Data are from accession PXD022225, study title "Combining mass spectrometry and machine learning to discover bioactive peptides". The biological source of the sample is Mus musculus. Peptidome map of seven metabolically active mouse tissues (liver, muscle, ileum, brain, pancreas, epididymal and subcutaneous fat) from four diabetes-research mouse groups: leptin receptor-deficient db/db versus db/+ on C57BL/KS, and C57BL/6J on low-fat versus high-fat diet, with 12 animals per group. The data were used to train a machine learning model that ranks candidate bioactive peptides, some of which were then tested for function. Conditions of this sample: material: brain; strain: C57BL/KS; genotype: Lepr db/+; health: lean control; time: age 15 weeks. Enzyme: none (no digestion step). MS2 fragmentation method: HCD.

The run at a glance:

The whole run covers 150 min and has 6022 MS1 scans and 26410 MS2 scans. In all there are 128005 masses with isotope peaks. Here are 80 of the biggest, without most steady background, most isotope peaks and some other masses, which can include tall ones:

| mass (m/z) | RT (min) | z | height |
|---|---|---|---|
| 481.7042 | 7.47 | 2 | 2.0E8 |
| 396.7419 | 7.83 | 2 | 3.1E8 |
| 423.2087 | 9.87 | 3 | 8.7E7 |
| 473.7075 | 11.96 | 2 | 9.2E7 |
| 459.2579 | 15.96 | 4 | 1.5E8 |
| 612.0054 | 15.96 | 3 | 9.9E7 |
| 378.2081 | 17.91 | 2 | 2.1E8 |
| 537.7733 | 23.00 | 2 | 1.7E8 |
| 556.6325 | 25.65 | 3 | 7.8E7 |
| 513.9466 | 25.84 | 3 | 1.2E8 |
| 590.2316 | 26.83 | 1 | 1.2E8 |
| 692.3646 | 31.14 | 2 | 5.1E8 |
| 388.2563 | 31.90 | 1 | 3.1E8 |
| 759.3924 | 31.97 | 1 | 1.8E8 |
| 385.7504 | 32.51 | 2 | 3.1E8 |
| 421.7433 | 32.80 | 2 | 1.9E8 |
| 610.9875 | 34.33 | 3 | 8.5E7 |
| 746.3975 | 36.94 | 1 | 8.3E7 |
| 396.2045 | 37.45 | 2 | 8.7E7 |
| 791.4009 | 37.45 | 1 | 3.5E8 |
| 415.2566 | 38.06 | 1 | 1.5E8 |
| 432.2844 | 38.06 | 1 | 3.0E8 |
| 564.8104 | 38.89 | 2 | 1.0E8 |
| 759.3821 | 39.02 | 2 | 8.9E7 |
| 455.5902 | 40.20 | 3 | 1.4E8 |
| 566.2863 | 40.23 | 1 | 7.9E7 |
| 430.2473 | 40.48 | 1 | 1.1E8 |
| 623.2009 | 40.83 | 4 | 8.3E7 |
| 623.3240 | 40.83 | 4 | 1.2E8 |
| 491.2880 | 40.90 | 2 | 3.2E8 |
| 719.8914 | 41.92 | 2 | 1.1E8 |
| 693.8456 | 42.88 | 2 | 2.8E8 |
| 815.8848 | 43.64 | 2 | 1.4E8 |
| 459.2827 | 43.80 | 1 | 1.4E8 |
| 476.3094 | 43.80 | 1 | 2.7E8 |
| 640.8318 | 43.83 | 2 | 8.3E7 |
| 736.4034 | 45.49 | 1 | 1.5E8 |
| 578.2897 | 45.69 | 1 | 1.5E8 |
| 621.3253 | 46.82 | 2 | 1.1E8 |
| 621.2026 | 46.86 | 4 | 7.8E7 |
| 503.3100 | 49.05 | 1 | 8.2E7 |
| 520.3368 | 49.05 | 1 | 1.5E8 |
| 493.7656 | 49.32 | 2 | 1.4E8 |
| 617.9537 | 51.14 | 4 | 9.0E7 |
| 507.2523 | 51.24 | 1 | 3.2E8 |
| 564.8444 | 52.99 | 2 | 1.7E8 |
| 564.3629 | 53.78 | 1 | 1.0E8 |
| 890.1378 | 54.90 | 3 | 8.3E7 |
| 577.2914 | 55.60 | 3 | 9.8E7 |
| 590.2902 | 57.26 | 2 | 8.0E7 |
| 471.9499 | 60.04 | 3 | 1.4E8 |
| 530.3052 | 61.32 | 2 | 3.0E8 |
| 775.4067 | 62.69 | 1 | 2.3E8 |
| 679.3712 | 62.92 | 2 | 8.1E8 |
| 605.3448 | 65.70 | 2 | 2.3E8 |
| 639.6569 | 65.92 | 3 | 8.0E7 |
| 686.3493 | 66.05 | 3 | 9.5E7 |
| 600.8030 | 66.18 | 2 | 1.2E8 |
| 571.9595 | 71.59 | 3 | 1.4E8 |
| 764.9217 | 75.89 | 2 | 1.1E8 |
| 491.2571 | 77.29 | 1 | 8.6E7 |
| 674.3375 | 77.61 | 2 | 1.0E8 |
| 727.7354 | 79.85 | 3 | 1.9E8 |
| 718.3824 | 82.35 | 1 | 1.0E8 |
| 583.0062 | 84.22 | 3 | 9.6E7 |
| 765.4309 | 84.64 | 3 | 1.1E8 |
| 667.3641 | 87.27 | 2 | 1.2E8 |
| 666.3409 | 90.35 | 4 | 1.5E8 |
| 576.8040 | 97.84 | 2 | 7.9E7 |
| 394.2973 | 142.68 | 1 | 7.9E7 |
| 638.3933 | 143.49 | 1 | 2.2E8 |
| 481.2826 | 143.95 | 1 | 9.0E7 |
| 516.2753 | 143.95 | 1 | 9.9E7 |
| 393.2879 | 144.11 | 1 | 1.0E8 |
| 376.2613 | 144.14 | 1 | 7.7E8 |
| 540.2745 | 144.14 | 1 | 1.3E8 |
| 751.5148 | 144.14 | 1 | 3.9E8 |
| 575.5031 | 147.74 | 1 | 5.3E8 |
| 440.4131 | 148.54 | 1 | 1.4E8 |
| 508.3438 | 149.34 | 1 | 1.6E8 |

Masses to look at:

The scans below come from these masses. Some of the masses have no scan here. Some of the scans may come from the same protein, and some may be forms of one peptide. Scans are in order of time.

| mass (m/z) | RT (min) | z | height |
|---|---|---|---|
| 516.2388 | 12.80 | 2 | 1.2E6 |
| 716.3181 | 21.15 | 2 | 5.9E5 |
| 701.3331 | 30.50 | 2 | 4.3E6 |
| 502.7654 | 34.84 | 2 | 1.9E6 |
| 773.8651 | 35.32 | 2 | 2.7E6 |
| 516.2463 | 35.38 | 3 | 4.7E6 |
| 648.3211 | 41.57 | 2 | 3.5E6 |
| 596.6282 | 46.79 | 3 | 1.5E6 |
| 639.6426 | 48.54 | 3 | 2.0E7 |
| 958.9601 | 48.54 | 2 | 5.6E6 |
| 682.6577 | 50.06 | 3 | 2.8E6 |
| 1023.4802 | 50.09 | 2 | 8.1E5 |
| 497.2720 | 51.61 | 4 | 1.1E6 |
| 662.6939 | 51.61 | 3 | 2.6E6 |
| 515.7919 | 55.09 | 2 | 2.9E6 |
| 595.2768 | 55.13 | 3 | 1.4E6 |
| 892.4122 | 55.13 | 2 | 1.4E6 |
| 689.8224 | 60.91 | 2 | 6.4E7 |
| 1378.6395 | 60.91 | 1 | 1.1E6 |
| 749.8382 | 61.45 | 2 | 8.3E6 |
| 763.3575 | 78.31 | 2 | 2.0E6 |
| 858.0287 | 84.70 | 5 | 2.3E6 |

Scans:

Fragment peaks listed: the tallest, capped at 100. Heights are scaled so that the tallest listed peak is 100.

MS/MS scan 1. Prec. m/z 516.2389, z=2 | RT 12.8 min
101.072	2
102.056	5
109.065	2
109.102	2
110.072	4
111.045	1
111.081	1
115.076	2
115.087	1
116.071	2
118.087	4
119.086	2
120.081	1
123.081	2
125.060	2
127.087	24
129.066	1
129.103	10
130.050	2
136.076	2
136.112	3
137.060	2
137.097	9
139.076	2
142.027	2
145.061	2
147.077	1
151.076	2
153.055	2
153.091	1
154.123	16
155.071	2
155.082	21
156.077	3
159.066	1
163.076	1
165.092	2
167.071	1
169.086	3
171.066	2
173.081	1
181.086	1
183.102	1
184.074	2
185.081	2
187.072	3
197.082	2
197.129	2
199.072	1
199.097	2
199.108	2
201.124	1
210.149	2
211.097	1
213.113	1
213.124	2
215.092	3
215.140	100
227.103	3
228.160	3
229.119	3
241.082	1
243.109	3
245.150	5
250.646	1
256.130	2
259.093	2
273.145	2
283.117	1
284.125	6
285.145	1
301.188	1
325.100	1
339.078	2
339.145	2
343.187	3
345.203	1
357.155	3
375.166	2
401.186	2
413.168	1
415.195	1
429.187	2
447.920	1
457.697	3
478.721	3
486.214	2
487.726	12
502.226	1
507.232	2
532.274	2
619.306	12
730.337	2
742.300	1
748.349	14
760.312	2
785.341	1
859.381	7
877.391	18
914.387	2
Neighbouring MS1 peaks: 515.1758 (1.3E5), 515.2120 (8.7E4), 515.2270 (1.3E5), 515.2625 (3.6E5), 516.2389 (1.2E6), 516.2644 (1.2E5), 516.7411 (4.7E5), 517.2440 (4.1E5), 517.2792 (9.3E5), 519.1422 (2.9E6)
Ion assignments:
  118.087 y1+ +V
  532.274 y4+ +REE
  619.306 y5+ +S
  748.349 y6+ +E
  877.391 y7+ +E
  487.726 y8++ +P
  155.082 b2+ +GP
  284.125 b3+ +E
  413.168 b4+ +E
  785.341 b7+ +SRE
  914.387 b8+ +E
  457.697 b8++
  229.119 y2-H2O+
  730.337 y6-H2O+
  859.381 y7-H2O+
  478.721 y8-H2O++
  127.087 a2+
  256.130 a3+
  507.232 precursor-H2O++
  415.195 internal-REE
  502.226 internal-EESR
  102.056 immonium E
Likeliest peptide: GPEESREEV (99%)
Protein: Secretogranin-1 (Chgb, P16014)

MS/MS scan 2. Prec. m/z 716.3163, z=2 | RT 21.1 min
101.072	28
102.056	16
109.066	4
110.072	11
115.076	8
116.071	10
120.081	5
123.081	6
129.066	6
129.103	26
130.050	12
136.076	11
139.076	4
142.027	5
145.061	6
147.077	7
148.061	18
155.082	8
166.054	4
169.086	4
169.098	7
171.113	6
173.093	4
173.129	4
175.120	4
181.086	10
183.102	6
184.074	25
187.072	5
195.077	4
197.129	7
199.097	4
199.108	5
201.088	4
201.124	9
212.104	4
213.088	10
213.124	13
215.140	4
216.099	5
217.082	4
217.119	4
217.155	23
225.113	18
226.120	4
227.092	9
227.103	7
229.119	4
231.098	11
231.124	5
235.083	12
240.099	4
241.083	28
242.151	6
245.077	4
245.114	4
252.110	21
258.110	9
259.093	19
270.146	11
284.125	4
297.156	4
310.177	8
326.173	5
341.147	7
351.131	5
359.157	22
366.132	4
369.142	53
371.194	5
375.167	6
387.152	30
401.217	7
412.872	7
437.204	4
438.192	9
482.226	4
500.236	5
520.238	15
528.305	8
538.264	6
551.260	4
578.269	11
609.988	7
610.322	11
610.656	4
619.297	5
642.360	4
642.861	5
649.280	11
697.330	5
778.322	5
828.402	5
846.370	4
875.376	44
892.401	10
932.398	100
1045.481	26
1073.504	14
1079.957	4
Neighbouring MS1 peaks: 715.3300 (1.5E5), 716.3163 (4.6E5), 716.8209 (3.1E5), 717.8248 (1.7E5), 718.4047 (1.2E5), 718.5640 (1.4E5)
Ion assignments:
  148.061 y1+ +E
  520.238 y4+ +SRE
  649.280 y5+ +E
  778.322 y6+ +E
  875.376 y7+ +P
  438.192 y7++
  932.398 y8+ +G
  1045.481 y9+ +L
  259.093 b2+ +EE
  387.152 b3+ +Q
  500.236 b4+ +L
  578.269 b10++
  130.050 y1-H2O+
  241.083 b2-H2O+
  369.142 b3-H2O+
  482.226 b4-H2O+
  102.056 a1+
  231.098 a2+
  359.157 a3+
  155.082 internal-GP
  171.113 internal-LG
  199.108 internal-PE-CO
  217.082 internal-ES
  227.103 internal-PE
  240.099 internal-EQ-H2O
  242.151 internal-QL
  258.110 internal-EQ
  284.125 internal-GPE
  371.194 internal-EQL
  101.072 immonium Q
Likeliest peptide: EEQLGPEESREE (90%)
Protein: Secretogranin-1 (Chgb, P16014)

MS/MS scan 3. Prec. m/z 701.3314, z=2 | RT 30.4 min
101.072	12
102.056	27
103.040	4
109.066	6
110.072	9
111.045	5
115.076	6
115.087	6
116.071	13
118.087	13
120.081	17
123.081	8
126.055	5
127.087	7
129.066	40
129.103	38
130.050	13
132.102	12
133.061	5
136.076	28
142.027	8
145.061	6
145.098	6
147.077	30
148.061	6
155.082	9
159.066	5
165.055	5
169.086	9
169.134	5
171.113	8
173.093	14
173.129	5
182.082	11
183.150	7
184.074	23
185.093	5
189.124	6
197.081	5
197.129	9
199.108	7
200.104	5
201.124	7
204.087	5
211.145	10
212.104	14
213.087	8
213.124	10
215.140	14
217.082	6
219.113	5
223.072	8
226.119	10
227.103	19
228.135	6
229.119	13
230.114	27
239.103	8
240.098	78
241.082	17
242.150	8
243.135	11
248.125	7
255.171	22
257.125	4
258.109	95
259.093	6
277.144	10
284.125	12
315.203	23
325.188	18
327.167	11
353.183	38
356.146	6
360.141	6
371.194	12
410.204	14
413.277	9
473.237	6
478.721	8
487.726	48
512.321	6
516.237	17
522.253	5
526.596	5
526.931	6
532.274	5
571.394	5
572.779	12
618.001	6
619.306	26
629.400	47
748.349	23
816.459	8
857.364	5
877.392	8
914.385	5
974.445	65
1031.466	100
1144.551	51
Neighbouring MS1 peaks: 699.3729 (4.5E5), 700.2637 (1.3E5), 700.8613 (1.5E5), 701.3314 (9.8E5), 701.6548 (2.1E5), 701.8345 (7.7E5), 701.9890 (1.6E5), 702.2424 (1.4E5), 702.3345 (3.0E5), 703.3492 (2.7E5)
Against scan 1, this peptide measures about 370.19 Da heavier. Shared peaks include that scan's y1+, y4+, y5+, y6+, y7+ and y8++.
Ion assignments:
  118.087 y1+ +V
  532.274 y4+ +REE
  619.306 y5+ +S
  748.349 y6+ +E
  877.392 y7+ +E
  974.445 y8+ +P
  487.726 y8++
  1031.466 y9+ +G
  516.237 y9++
  1144.551 y10+ +L
  572.779 y10++
  258.109 b2+ +EQ
  371.194 b3+ +L
  229.119 y2-H2O+
  478.721 y8-H2O++
  240.098 b2-H2O+
  241.082 b2-NH3+
  353.183 b3-H2O+
  410.204 b4-H2O+
  102.056 a1+
  230.114 a2+
  127.087 internal-GP-CO
  155.082 internal-GP
  171.113 internal-LG
  199.108 internal-PE-CO
  217.082 internal-ES
  227.103 internal-PE
  242.150 internal-QL
  259.093 internal-EE
  284.125 internal-GPE
  356.146 internal-PEE
  101.072 immonium Q
Likeliest peptide: EQLGPEESREEV (99%)
Protein: Secretogranin-1 (Chgb, P16014)

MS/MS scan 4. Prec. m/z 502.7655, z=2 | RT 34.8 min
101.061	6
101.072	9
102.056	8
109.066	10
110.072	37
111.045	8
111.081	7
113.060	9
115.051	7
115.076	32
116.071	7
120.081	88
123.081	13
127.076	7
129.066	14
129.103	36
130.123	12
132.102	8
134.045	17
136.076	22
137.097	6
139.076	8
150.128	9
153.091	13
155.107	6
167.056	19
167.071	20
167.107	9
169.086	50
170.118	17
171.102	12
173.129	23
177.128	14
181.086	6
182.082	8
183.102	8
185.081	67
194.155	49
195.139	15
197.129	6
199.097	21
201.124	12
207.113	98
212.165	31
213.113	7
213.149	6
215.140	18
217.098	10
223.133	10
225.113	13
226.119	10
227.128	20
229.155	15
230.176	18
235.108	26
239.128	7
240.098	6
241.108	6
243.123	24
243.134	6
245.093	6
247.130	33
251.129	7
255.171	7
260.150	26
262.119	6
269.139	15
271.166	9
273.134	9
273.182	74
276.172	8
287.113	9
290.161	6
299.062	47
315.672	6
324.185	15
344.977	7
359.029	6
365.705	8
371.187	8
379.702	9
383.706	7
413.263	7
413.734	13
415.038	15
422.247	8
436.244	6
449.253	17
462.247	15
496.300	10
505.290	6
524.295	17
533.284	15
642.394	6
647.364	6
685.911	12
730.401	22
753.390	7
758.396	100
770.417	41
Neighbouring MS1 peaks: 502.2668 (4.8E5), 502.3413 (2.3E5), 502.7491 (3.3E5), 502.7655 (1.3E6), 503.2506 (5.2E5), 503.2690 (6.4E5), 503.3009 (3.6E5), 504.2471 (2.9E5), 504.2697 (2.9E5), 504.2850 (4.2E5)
Ion assignments:
  134.045 y1+ +D
  247.130 y2+ +L
  770.417 y7+
  235.108 b2+ +SF
  462.247 b4+ +AR
  533.284 b5+ +A
  315.672 b6++ +P
  758.396 b7+ +Q
  379.702 b7++
  436.244 b8++ +L
  753.390 y7-NH3+
  217.098 b2-H2O+
  371.187 b7-NH3++
  207.113 a2+
  505.290 a5+
  730.401 a7+
  101.072 immonium Q
  120.081 immonium F
Likeliest peptide: SFARAPQLD (99%)
Protein: Secretogranin-1 (Chgb, P16014)

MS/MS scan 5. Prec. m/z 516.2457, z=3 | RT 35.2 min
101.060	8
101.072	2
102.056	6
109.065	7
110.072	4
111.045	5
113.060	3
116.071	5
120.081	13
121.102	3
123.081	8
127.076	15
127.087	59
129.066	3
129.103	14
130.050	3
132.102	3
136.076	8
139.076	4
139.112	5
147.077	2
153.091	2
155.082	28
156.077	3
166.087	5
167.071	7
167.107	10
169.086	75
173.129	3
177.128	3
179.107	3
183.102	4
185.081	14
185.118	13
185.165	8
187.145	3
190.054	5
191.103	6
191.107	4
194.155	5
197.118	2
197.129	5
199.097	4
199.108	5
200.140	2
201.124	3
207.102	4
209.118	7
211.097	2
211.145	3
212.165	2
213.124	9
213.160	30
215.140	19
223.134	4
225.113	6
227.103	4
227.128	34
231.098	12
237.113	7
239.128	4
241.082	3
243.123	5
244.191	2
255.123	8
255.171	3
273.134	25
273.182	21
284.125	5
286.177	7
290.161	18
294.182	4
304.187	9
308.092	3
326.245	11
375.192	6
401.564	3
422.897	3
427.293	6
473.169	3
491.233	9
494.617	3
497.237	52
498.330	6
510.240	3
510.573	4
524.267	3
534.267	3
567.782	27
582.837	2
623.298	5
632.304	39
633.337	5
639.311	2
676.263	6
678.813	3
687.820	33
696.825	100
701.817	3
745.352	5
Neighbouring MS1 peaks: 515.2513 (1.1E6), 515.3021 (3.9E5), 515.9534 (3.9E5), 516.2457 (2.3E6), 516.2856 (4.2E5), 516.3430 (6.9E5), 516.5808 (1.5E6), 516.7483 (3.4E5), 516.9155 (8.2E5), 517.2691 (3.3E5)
Relative to scan 1, this peptide measures about 515.25 Da heavier. The peaks in common include scan 1's b2+ and b3+. Moved by the same mass, divided by the ion's charge: that scan's y1+ to 633.337 (y5+ here), y8++ to 745.352 (y12++ here).
Ion assignments:
  231.098 y2+ +PD
  534.267 y4+ +RF
  633.337 y5+ +V
  524.267 y8++ +REE
  567.782 y9++ +S
  632.304 y10++ +E
  696.825 y11++ +E
  745.352 y12++ +P
  497.237 y12+++
  155.082 b2+ +GP
  284.125 b3+ +E
  623.298 y10-H2O++
  687.820 y11-H2O++
  127.087 a2+
  510.240 precursor-H2O+++
  510.573 precursor-NH3+++
  102.056 immonium E
  120.081 immonium F
Likeliest peptide: GPEESREEVRFPD (99%)
Protein: Secretogranin-1 (Chgb, P16014)

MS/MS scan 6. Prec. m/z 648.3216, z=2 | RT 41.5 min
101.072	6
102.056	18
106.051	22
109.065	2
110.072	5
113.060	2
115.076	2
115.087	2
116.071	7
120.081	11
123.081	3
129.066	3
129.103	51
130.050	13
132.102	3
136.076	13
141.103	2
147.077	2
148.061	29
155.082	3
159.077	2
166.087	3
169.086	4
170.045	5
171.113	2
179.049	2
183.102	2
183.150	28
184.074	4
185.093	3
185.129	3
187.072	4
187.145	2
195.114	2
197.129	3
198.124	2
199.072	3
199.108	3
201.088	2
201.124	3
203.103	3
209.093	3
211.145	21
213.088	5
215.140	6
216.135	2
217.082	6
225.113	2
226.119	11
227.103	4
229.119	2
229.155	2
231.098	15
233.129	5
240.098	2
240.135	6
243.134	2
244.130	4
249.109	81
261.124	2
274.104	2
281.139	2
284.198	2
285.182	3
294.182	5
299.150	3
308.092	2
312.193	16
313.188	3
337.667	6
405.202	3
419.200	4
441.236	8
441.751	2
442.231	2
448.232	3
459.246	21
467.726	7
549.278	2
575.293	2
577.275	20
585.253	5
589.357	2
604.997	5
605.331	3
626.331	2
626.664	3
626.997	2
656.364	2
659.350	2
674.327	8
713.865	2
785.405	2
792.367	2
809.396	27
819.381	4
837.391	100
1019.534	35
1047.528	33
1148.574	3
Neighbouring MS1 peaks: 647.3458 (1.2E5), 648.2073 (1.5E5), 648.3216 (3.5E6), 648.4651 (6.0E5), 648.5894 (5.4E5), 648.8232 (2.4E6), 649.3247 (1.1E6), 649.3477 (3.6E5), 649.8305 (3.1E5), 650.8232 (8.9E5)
Ion assignments:
  148.061 y1+ +E
  249.109 y2+ +T
  459.246 y4+ +PI
  448.232 b3+ +RQY
  577.275 b4+ +E
  674.327 b5+ +P
  337.667 b5++
  837.391 b6+ +Y
  419.200 b6++
  467.726 b7++ +P
  1047.528 b8+ +I
  1148.574 b9+ +T
  130.050 y1-H2O+
  231.098 y2-H2O+
  441.236 y4-H2O+
  819.381 b6-H2O+
  549.278 a4+
  809.396 a6+
  1019.534 a8+
  183.150 internal-PI-CO
  187.145 internal-IT-CO
  197.129 internal-IT-H2O
  199.108 internal-EP-CO
  209.093 internal-EP-H2O
  211.145 internal-PI
  215.140 internal-IT
  227.103 internal-EP
  233.129 internal-PY-CO
  261.124 internal-PY
  294.182 internal-PIT-H2O
  312.193 internal-PIT
  101.072 immonium Q
  102.056 immonium E
  136.076 immonium Y
Likeliest peptide: RQYEPYPITE (99%)
Protein: Secretogranin-1 (Chgb, P16014)

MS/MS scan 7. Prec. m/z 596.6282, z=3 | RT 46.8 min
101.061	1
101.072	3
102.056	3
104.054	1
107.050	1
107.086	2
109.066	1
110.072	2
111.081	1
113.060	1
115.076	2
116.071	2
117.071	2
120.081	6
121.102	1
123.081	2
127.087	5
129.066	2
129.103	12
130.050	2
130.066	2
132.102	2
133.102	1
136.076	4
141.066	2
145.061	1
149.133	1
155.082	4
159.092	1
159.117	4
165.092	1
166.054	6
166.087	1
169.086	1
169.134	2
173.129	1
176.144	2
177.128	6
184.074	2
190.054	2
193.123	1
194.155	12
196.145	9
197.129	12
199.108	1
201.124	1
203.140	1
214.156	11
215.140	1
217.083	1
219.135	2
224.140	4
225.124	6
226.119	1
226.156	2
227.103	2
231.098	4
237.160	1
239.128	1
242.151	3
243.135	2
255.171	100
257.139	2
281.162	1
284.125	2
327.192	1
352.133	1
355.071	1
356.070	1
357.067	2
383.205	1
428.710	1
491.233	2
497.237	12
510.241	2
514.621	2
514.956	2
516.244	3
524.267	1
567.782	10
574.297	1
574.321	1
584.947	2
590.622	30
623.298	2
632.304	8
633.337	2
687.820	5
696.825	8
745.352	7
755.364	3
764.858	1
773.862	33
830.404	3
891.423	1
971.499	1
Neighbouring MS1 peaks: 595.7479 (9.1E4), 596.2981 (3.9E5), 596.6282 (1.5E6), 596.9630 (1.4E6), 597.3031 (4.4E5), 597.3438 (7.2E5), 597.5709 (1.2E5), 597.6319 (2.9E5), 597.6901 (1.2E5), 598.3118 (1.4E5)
Relative to scan 5, the neutral mass is about 241.15 Da heavier. Shared peaks include that scan's y2+, y5+, y8++, y9++, y10++, y11++, y12++ and y12+++.
Ion assignments:
  231.098 y2+ +PD
  633.337 y5+ +VRF
  891.423 y7+ +EE
  524.267 y8++ +R
  567.782 y9++ +S
  632.304 y10++ +E
  696.825 y11++ +E
  745.352 y12++ +P
  497.237 y12+++
  773.862 y13++ +G
  516.244 y13+++
  830.404 y14++ +L
  242.151 b2+ +QL
  623.298 y10-H2O++
  687.820 y11-H2O++
  764.858 y13-H2O++
  224.140 b2-H2O+
  225.124 b2-NH3+
  281.162 b3-H2O+
  101.072 a1+
  214.156 a2+
  590.622 precursor-H2O+++
  284.125 internal-GPE
  102.056 immonium E
  120.081 immonium F
Likeliest peptide: QLGPEESREEVRFPD (99%)
Protein: Secretogranin-1 (Chgb, P16014)

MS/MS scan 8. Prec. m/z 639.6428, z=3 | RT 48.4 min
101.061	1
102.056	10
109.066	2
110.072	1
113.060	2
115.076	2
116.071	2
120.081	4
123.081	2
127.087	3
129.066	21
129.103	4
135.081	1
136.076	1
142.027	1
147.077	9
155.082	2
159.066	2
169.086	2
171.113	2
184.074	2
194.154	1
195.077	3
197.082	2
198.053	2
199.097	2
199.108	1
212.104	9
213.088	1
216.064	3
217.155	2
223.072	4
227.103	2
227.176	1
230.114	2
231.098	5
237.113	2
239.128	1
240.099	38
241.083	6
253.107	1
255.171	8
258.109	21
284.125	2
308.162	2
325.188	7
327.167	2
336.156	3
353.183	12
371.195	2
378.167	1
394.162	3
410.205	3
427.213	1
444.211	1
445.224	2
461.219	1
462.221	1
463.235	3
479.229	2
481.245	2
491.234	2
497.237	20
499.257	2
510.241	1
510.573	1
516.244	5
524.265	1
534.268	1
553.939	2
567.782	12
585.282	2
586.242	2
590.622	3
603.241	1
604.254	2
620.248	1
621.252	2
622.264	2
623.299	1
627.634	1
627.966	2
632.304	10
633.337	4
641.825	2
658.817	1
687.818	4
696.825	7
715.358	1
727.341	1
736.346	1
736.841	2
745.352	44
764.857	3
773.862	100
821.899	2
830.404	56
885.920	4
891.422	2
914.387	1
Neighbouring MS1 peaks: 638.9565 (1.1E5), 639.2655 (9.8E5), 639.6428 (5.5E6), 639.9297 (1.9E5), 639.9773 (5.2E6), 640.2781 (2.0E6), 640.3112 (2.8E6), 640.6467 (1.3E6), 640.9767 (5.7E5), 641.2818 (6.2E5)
Relative to scan 7, the neutral mass is about 129.04 Da heavier. The peaks in common include scan 7's y8++, y9++, y10++, y11++, y12++, y13++, y13+++ and y14++. Moved by the same mass: scan 7's b2+ to 371.195 (b3+ here).
Ion assignments:
  231.098 y2+ +PD
  378.167 y3+ +F
  534.268 y4+ +R
  633.337 y5+ +V
  891.422 y7+ +EE
  524.265 y8++ +R
  567.782 y9++ +S
  632.304 y10++ +E
  696.825 y11++ +E
  745.352 y12++ +P
  773.862 y13++ +G
  516.244 y13+++
  830.404 y14++ +L
  553.939 y14+++
  258.109 b2+ +EQ
  371.195 b3+ +L
  213.088 y2-H2O+
  623.299 y10-H2O++
  687.818 y11-H2O++
  736.346 y12-H2O++
  736.841 y12-NH3++
  764.857 y13-H2O++
  821.899 y14-NH3++
  885.920 y15-NH3++
  240.099 b2-H2O+
  241.083 b2-NH3+
  353.183 b3-H2O+
  410.205 b4-H2O+
  102.056 a1+
  230.114 a2+
  127.087 internal-GP-CO
  155.082 internal-GP
  171.113 internal-LG
  199.108 internal-PE-CO
  227.103 internal-PE
  284.125 internal-GPE
  120.081 immonium F
Likeliest peptide: EQLGPEESREEVRFPD (99%)
Protein: Secretogranin-1 (Chgb, P16014)

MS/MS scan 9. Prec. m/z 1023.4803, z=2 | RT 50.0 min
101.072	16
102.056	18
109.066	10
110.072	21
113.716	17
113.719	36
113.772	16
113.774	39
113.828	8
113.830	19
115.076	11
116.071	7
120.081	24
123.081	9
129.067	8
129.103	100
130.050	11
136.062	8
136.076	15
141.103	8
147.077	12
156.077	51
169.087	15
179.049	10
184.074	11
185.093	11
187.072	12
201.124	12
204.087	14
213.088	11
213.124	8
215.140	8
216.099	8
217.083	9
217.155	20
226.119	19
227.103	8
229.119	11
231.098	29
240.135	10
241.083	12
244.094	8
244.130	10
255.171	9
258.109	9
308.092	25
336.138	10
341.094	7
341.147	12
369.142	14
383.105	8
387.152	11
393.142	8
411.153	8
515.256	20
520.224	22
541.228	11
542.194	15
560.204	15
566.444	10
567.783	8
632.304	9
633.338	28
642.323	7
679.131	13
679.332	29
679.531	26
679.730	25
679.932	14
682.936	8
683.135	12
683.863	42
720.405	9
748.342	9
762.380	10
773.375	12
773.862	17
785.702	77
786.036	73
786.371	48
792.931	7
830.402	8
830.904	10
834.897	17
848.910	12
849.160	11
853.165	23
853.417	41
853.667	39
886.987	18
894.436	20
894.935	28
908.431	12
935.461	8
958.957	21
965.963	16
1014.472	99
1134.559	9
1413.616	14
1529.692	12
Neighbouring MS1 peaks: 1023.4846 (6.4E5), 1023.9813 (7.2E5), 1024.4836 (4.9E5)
Compared with scan 8, the neutral mass is about 129.04 Da heavier. The peaks in common include scan 8's y2+, y5+, y9++, y10++, y13++ and y14++. Moved by the same mass: scan 8's b2+ to 387.152 (b3+ here).
Ion assignments:
  231.098 y2+ +PD
  633.338 y5+ +VRF
  762.380 y6+ +E
  1134.559 y9+ +SRE
  567.783 y9++
  632.304 y10++ +E
  773.862 y13++ +GPE
  830.402 y14++ +L
  894.436 y15++ +Q
  958.957 y16++ +E
  387.152 b3+ +EEQ
  1413.616 b12+
  834.897 b14++ +VR
  908.431 b15++ +F
  213.088 y2-H2O+
  515.256 y8-H2O++
  1529.692 y13-NH3+
  241.083 b2-H2O+
  369.142 b3-H2O+
  102.056 a1+
  1014.472 precursor-H2O++
  101.072 immonium Q
  120.081 immonium F
  830.904 y14++ M+1
  894.935 y15++ M+1
Likeliest peptide: EEQLGPEESREEVRFPD (99%)
Protein: Secretogranin-1 (Chgb, P16014)

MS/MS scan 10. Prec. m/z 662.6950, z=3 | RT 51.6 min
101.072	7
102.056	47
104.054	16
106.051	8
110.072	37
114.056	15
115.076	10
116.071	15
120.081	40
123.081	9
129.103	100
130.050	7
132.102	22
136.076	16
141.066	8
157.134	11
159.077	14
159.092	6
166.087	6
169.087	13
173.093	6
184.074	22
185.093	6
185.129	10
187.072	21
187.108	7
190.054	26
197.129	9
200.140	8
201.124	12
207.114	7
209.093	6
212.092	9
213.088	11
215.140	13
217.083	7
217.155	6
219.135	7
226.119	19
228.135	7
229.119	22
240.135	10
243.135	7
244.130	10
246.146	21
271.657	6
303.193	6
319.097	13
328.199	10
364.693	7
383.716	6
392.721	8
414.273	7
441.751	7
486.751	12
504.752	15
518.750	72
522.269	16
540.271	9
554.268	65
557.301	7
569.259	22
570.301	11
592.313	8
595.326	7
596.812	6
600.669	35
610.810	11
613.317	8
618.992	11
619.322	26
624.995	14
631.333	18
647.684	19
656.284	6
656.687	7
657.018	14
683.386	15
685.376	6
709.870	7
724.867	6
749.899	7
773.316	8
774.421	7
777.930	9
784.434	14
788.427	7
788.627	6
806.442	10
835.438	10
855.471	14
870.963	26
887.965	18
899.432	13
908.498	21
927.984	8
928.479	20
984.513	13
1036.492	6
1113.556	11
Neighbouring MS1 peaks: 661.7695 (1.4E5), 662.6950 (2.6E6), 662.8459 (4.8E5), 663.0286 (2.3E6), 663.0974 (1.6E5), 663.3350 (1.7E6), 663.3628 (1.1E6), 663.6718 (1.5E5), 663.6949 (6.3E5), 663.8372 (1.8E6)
Ion assignments:
  132.102 y1+ +L
  246.146 y2+ +N
  600.669 y15+++
  187.072 b2+ +AD
  570.301 b5+ +QRV
  683.386 b6+ +L
  784.434 b7+ +T
  392.721 b7++
  855.471 b8+ +A
  984.513 b9+ +E
  1113.556 b10+ +E
  685.376 b12++ +KK
  749.899 b13++ +E
  806.442 b14++ +L
  870.963 b15++ +E
  927.984 b16++ +N
  228.135 y2-H2O+
  229.119 y2-NH3+
  364.693 y6-NH3++
  557.301 y9-H2O++
  383.716 b7-H2O++
  159.077 a2+
  656.687 precursor-H2O+++
  657.018 precursor-NH3+++
  101.072 immonium Q
  102.056 immonium E
Likeliest peptide: ADQRVLTAEEKKELENL (99%)
Protein: Secretogranin-1 (Chgb, P16014)

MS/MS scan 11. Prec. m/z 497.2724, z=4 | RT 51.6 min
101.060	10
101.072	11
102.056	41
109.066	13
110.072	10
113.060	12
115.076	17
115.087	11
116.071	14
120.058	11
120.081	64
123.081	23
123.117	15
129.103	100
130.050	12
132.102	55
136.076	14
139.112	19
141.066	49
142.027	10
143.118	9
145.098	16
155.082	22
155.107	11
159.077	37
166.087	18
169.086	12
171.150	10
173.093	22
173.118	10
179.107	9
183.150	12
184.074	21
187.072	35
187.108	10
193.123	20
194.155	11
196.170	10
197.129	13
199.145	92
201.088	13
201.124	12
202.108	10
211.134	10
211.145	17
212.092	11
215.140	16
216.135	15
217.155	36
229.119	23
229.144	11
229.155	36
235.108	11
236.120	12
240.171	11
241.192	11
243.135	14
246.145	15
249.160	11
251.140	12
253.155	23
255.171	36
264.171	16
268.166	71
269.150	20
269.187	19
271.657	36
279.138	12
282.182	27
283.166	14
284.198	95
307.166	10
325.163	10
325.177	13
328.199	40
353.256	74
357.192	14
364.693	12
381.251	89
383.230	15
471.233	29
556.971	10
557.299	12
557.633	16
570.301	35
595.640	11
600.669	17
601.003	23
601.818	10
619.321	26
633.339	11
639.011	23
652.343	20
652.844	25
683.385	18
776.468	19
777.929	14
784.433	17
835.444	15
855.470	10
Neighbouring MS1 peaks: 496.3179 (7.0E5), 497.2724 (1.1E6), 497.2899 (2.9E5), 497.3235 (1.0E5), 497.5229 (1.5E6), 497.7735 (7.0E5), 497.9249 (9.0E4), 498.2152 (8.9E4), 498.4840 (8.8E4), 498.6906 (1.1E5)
Same neutral mass as scan 10, in a different charge state and at about the same time. Recurring here: scan 10's b2+, b5+, b6+, b7+, b8+, y1+, y2+ and y15+++.
Ion assignments:
  132.102 y1+ +L
  246.145 y2+ +N
  601.818 y10++
  652.343 y11++ +T
  600.669 y15+++
  639.011 y16+++ +D
  187.072 b2+ +AD
  471.233 b4+ +QR
  236.120 b4++
  570.301 b5+ +V
  683.385 b6+ +L
  784.433 b7+ +T
  855.470 b8+ +A
  229.119 y2-NH3+
  364.693 y6-NH3++
  557.299 y9-H2O++
  159.077 a2+
  101.072 immonium Q
  102.056 immonium E
  601.003 y15+++ M+1
  652.844 y11++ M+1
Likeliest peptide: ADQRVLTAEEKKELENL (99%)
Protein: Secretogranin-1 (Chgb, P16014)

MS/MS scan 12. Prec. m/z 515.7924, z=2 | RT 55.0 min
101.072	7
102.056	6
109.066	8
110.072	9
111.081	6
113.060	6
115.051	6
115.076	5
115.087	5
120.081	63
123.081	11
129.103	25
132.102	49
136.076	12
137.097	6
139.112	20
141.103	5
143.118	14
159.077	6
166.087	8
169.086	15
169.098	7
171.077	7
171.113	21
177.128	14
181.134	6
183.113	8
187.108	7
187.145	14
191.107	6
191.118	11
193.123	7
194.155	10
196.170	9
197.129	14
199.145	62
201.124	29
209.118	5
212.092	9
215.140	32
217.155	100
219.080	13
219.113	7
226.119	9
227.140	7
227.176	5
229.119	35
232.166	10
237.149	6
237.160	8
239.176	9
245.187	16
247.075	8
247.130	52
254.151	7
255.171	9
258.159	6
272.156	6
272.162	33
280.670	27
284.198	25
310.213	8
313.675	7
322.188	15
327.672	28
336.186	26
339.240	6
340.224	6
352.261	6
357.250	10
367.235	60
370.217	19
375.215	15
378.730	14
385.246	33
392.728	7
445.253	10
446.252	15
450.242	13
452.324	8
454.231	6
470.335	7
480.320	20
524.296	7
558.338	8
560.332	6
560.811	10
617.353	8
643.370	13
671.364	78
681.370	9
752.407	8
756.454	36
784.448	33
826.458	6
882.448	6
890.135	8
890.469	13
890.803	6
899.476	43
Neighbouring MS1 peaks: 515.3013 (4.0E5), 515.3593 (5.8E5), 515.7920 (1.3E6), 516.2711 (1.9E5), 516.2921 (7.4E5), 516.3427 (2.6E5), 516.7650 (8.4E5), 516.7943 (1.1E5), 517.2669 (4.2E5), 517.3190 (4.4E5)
Ion assignments:
  132.102 y1+ +L
  247.130 y2+ +D
  219.113 b2+ +FA
  375.215 b3+ +R
  446.252 b4+ +A
  272.156 b5++ +P
  671.364 b6+ +Q
  336.186 b6++
  784.448 b7+ +L
  392.728 b7++
  899.476 b8+ +D
  450.242 b8++
  229.119 y2-H2O+
  327.672 b6-NH3++
  882.448 b8-NH3+
  191.118 a2+
  643.370 a6+
  756.454 a7+
  454.231 internal-PQLD
  101.072 immonium Q
  120.081 immonium F
Likeliest peptide: FARAPQLDL (99%)
Protein: Secretogranin-1 (Chgb, P16014)

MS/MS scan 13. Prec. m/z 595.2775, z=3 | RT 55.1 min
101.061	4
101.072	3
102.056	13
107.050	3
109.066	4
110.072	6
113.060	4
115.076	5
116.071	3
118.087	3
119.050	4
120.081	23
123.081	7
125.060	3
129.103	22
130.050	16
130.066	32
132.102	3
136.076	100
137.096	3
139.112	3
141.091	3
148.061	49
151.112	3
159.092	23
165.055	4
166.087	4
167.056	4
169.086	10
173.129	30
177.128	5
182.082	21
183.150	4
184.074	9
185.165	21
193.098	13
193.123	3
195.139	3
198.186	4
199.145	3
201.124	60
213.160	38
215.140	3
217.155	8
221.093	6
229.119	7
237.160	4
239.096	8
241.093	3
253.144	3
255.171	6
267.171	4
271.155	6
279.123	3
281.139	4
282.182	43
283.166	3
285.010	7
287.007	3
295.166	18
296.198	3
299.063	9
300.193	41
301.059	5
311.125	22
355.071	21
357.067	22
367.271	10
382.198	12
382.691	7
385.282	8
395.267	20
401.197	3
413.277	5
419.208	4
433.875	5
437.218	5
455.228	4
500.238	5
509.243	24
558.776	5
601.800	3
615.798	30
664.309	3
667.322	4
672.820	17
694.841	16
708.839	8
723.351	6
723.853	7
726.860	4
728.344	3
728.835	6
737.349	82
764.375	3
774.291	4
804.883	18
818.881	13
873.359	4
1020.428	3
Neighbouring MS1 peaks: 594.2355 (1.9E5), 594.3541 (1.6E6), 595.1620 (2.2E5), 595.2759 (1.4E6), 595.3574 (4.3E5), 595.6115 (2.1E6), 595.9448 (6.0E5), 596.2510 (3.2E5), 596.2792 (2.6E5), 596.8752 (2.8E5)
Ion assignments:
  148.061 y1+ +E
  311.125 y2+ +Y
  509.243 b8++
  558.776 b9++ +V
  615.798 b10++ +N
  708.839 b11++ +W
  737.349 b12++ +G
  818.881 b13++ +Y
  130.050 y1-H2O+
  500.238 b8-H2O++
  728.344 b12-H2O++
  728.835 b12-NH3++
  102.056 a1+
  120.081 immonium F
  136.076 immonium Y
  159.092 immonium W
Likeliest peptide: ERRPFSEDVNWGYE (90%)
Protein: Secretogranin-1 (Chgb, P16014)

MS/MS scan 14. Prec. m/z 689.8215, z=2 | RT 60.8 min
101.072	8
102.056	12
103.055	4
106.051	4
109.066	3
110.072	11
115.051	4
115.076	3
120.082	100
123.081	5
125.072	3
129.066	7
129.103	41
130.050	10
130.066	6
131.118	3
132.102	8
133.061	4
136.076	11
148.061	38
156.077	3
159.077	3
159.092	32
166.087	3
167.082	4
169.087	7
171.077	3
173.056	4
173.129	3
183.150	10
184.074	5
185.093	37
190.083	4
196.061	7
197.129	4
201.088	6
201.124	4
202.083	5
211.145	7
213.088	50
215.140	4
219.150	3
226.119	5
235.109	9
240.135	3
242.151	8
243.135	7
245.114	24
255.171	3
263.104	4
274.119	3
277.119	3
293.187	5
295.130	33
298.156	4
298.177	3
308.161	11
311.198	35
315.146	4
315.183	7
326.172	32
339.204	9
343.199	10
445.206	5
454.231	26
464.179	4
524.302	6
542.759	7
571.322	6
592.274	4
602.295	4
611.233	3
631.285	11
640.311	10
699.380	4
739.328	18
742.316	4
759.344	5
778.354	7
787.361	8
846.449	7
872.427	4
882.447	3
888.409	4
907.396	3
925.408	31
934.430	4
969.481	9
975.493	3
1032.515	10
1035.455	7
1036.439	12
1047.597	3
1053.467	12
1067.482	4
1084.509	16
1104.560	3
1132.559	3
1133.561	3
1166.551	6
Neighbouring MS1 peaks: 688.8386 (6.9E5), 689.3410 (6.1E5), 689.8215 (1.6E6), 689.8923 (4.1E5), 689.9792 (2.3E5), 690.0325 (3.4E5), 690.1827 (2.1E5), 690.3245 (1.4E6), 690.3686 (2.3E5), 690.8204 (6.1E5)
Ion assignments:
  148.061 y1+ +E
  295.130 y2+ +F
  611.233 y5+ +NSD
  739.328 y6+ +K
  925.408 y7+ +W
  1053.467 y8+ +Q
  1166.551 y9+ +L
  213.088 b2+ +DP
  326.172 b3+ +L
  454.231 b4+ +Q
  640.311 b5+ +W
  882.447 b7+ +KN
  969.481 b8+ +S
  1084.509 b9+ +D
  542.759 b9++
  130.050 y1-H2O+
  277.119 y2-H2O+
  907.396 y7-H2O+
  1035.455 y8-H2O+
  1036.439 y8-NH3+
  308.161 b3-H2O+
  1067.482 b9-NH3+
  185.093 a2+
  298.177 a3+
  183.150 internal-PL-CO
  184.074 internal-NS-H2O
  202.083 internal-NS
  211.145 internal-PL
  235.109 internal-DF-CO
  242.151 internal-LQ
  263.104 internal-DF
  315.146 internal-QW
  315.183 internal-WK
  339.204 internal-PLQ
  445.206 internal-KNSD
  464.179 internal-NSDF
  101.072 immonium Q
  102.056 immonium E
  120.082 immonium F
  159.092 immonium W
Likeliest peptide: DPLQWKNSDFE (99%)
Protein: Secretogranin-1 (Chgb, P16014)
Likely interfering peptide: ASWGEFQARVPE [z=2] - b2+ 159.077, y2+ 245.114, y5+ 571.322, y6+ 699.380, y7+ 846.449, y8+ 975.493, y9+ 1032.515, b10+ 1132.559

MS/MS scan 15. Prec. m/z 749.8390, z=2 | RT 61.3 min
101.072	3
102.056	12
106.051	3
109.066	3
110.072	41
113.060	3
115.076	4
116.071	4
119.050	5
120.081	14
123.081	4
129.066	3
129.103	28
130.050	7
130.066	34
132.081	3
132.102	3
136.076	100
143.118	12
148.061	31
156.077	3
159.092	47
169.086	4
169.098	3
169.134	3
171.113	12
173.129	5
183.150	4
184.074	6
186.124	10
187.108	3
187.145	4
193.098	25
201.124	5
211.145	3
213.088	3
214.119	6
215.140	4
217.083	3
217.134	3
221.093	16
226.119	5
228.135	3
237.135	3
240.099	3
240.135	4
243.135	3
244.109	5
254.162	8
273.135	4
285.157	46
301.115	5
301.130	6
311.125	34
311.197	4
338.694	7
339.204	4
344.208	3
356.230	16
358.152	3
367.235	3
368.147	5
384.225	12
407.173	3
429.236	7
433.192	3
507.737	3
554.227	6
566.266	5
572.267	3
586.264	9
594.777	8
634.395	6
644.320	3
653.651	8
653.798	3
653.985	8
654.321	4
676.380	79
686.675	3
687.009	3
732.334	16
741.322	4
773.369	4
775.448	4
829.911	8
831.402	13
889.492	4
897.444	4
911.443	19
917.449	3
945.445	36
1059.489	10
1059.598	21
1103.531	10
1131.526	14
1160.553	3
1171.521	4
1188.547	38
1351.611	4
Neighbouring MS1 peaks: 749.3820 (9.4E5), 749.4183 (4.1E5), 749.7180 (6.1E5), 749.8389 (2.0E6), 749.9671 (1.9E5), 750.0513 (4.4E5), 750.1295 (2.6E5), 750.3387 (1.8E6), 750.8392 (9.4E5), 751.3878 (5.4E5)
Compared with scan 13, this peptide measures about 285.15 Da lighter. Shared peaks include scan 13's y1+ and y2+. Moved by the same mass, divided by the ion's charge: that scan's b11++ to 566.266 (b9++ here), b12++ to 594.777 (b10++ here).
Ion assignments:
  148.061 y1+ +E
  311.125 y2+ +Y
  368.147 y3+ +G
  554.227 y4+ +W
  254.162 b2+ +RP
  732.334 b6+
  831.402 b7+ +V
  945.445 b8+ +N
  1131.526 b9+ +W
  566.266 b9++
  1188.547 b10+ +G
  594.777 b10++
  1351.611 b11+ +Y
  130.050 y1-H2O+
  237.135 b2-NH3+
  1171.521 b10-NH3+
  586.264 b10-NH3++
  917.449 a8+
  1103.531 a9+
  1160.553 a10+
  741.322 precursor-NH3++
  358.152 internal-NWG
  407.173 internal-WGY
  102.056 immonium E
  120.081 immonium F
  136.076 immonium Y
  159.092 immonium W
Likeliest peptide: RPFSEDVNWGYE (99%)
Protein: Secretogranin-1 (Chgb, P16014)

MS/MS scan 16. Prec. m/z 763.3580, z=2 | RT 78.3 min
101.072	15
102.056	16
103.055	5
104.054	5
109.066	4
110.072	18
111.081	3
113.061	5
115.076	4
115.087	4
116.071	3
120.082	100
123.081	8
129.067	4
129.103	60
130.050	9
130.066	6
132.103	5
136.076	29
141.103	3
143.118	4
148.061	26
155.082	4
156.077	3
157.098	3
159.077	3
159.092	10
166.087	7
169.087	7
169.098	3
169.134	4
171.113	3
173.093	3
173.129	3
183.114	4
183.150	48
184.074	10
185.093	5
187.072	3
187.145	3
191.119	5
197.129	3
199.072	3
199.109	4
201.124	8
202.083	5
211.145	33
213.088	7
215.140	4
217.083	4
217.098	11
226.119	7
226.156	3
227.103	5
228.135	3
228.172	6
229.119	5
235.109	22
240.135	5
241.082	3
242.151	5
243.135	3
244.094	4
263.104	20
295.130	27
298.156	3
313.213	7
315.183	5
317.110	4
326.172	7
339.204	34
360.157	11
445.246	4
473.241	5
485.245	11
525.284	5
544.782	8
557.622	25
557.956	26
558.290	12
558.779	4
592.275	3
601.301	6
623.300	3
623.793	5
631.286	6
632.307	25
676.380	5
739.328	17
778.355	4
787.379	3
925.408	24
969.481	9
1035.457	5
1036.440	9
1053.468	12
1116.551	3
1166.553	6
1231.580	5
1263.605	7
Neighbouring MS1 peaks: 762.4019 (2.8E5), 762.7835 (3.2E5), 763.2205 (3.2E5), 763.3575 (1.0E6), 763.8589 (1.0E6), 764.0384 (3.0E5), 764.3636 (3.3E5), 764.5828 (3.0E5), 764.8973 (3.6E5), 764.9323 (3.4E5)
Compared with scan 14, this peptide measures about 147.07 Da heavier. Recurring here: that scan's y1+, y2+, y6+, y7+, y8+ and y9+. Moved by the same mass: that scan's b2+ to 360.157 (b3+ here), b3+ to 473.241 (b4+ here), b4+ to 601.301 (b5+ here), b5+ to 787.379 (b6+ here), b8+ to 1116.551 (b9+ here).
Ion assignments:
  148.061 y1+ +E
  295.130 y2+ +F
  739.328 y6+
  925.408 y7+ +W
  1053.468 y8+ +Q
  1166.553 y9+ +L
  1263.605 y10+ +P
  632.307 y10++
  263.104 b2+ +FD
  360.157 b3+ +P
  473.241 b4+ +L
  601.301 b5+ +Q
  787.379 b6+ +W
  1116.551 b9+ +KNS
  558.779 b9++
  1231.580 b10+ +D
  130.050 y1-H2O+
  1035.457 y8-H2O+
  1036.440 y8-NH3+
  623.300 y10-H2O++
  623.793 y10-NH3++
  235.109 a2+
  445.246 a4+
  317.110 internal-NSD
  326.172 internal-DPL
  339.204 internal-PLQ
  525.284 internal-PLQW
  101.072 immonium Q
  102.056 immonium E
  120.082 immonium F
  159.092 immonium W
Likeliest peptide: FDPLQWKNSDFE (99%)
Protein: Secretogranin-1 (Chgb, P16014)

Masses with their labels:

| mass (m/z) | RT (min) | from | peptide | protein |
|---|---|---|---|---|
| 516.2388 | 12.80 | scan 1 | GPEESREEV | Chgb |
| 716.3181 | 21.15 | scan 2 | EEQLGPEESREE | Chgb |
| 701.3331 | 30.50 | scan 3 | EQLGPEESREEV | Chgb |
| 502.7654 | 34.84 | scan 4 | SFARAPQLD | Chgb |
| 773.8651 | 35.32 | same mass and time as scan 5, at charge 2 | GPEESREEVRFPD | Chgb |
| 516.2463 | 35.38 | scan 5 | GPEESREEVRFPD | Chgb |
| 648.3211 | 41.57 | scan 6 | RQYEPYPITE | Chgb |
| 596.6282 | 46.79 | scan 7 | QLGPEESREEVRFPD | Chgb |
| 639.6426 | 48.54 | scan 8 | EQLGPEESREEVRFPD | Chgb |
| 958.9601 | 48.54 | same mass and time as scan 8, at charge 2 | EQLGPEESREEVRFPD | Chgb |
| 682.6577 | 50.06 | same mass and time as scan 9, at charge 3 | EEQLGPEESREEVRFPD | Chgb |
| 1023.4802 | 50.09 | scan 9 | EEQLGPEESREEVRFPD | Chgb |
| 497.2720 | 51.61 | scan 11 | ADQRVLTAEEKKELENL | Chgb |
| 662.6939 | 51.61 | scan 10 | ADQRVLTAEEKKELENL | Chgb |
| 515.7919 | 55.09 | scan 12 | FARAPQLDL | Chgb |
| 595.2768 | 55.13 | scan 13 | ERRPFSEDVNWGYE | Chgb |
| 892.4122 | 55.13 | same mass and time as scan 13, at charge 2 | ERRPFSEDVNWGYE | Chgb |
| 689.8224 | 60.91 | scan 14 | DPLQWKNSDFE | Chgb |
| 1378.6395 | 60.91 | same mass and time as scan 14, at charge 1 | DPLQWKNSDFE | Chgb |
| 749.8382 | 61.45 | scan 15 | RPFSEDVNWGYE | Chgb |
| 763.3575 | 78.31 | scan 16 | FDPLQWKNSDFE | Chgb |
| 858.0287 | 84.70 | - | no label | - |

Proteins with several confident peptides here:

- Scans 1, 2, 3, 4, 5, 6, 7, 8, 9, 10, 11, 12, 13, 14, 15 and 16: 15 peptides of Secretogranin-1 (Chgb, P16014). These scans cover residues 485-511, 524-535, 572-585, 588-597 and 643-659 of its 677 residues.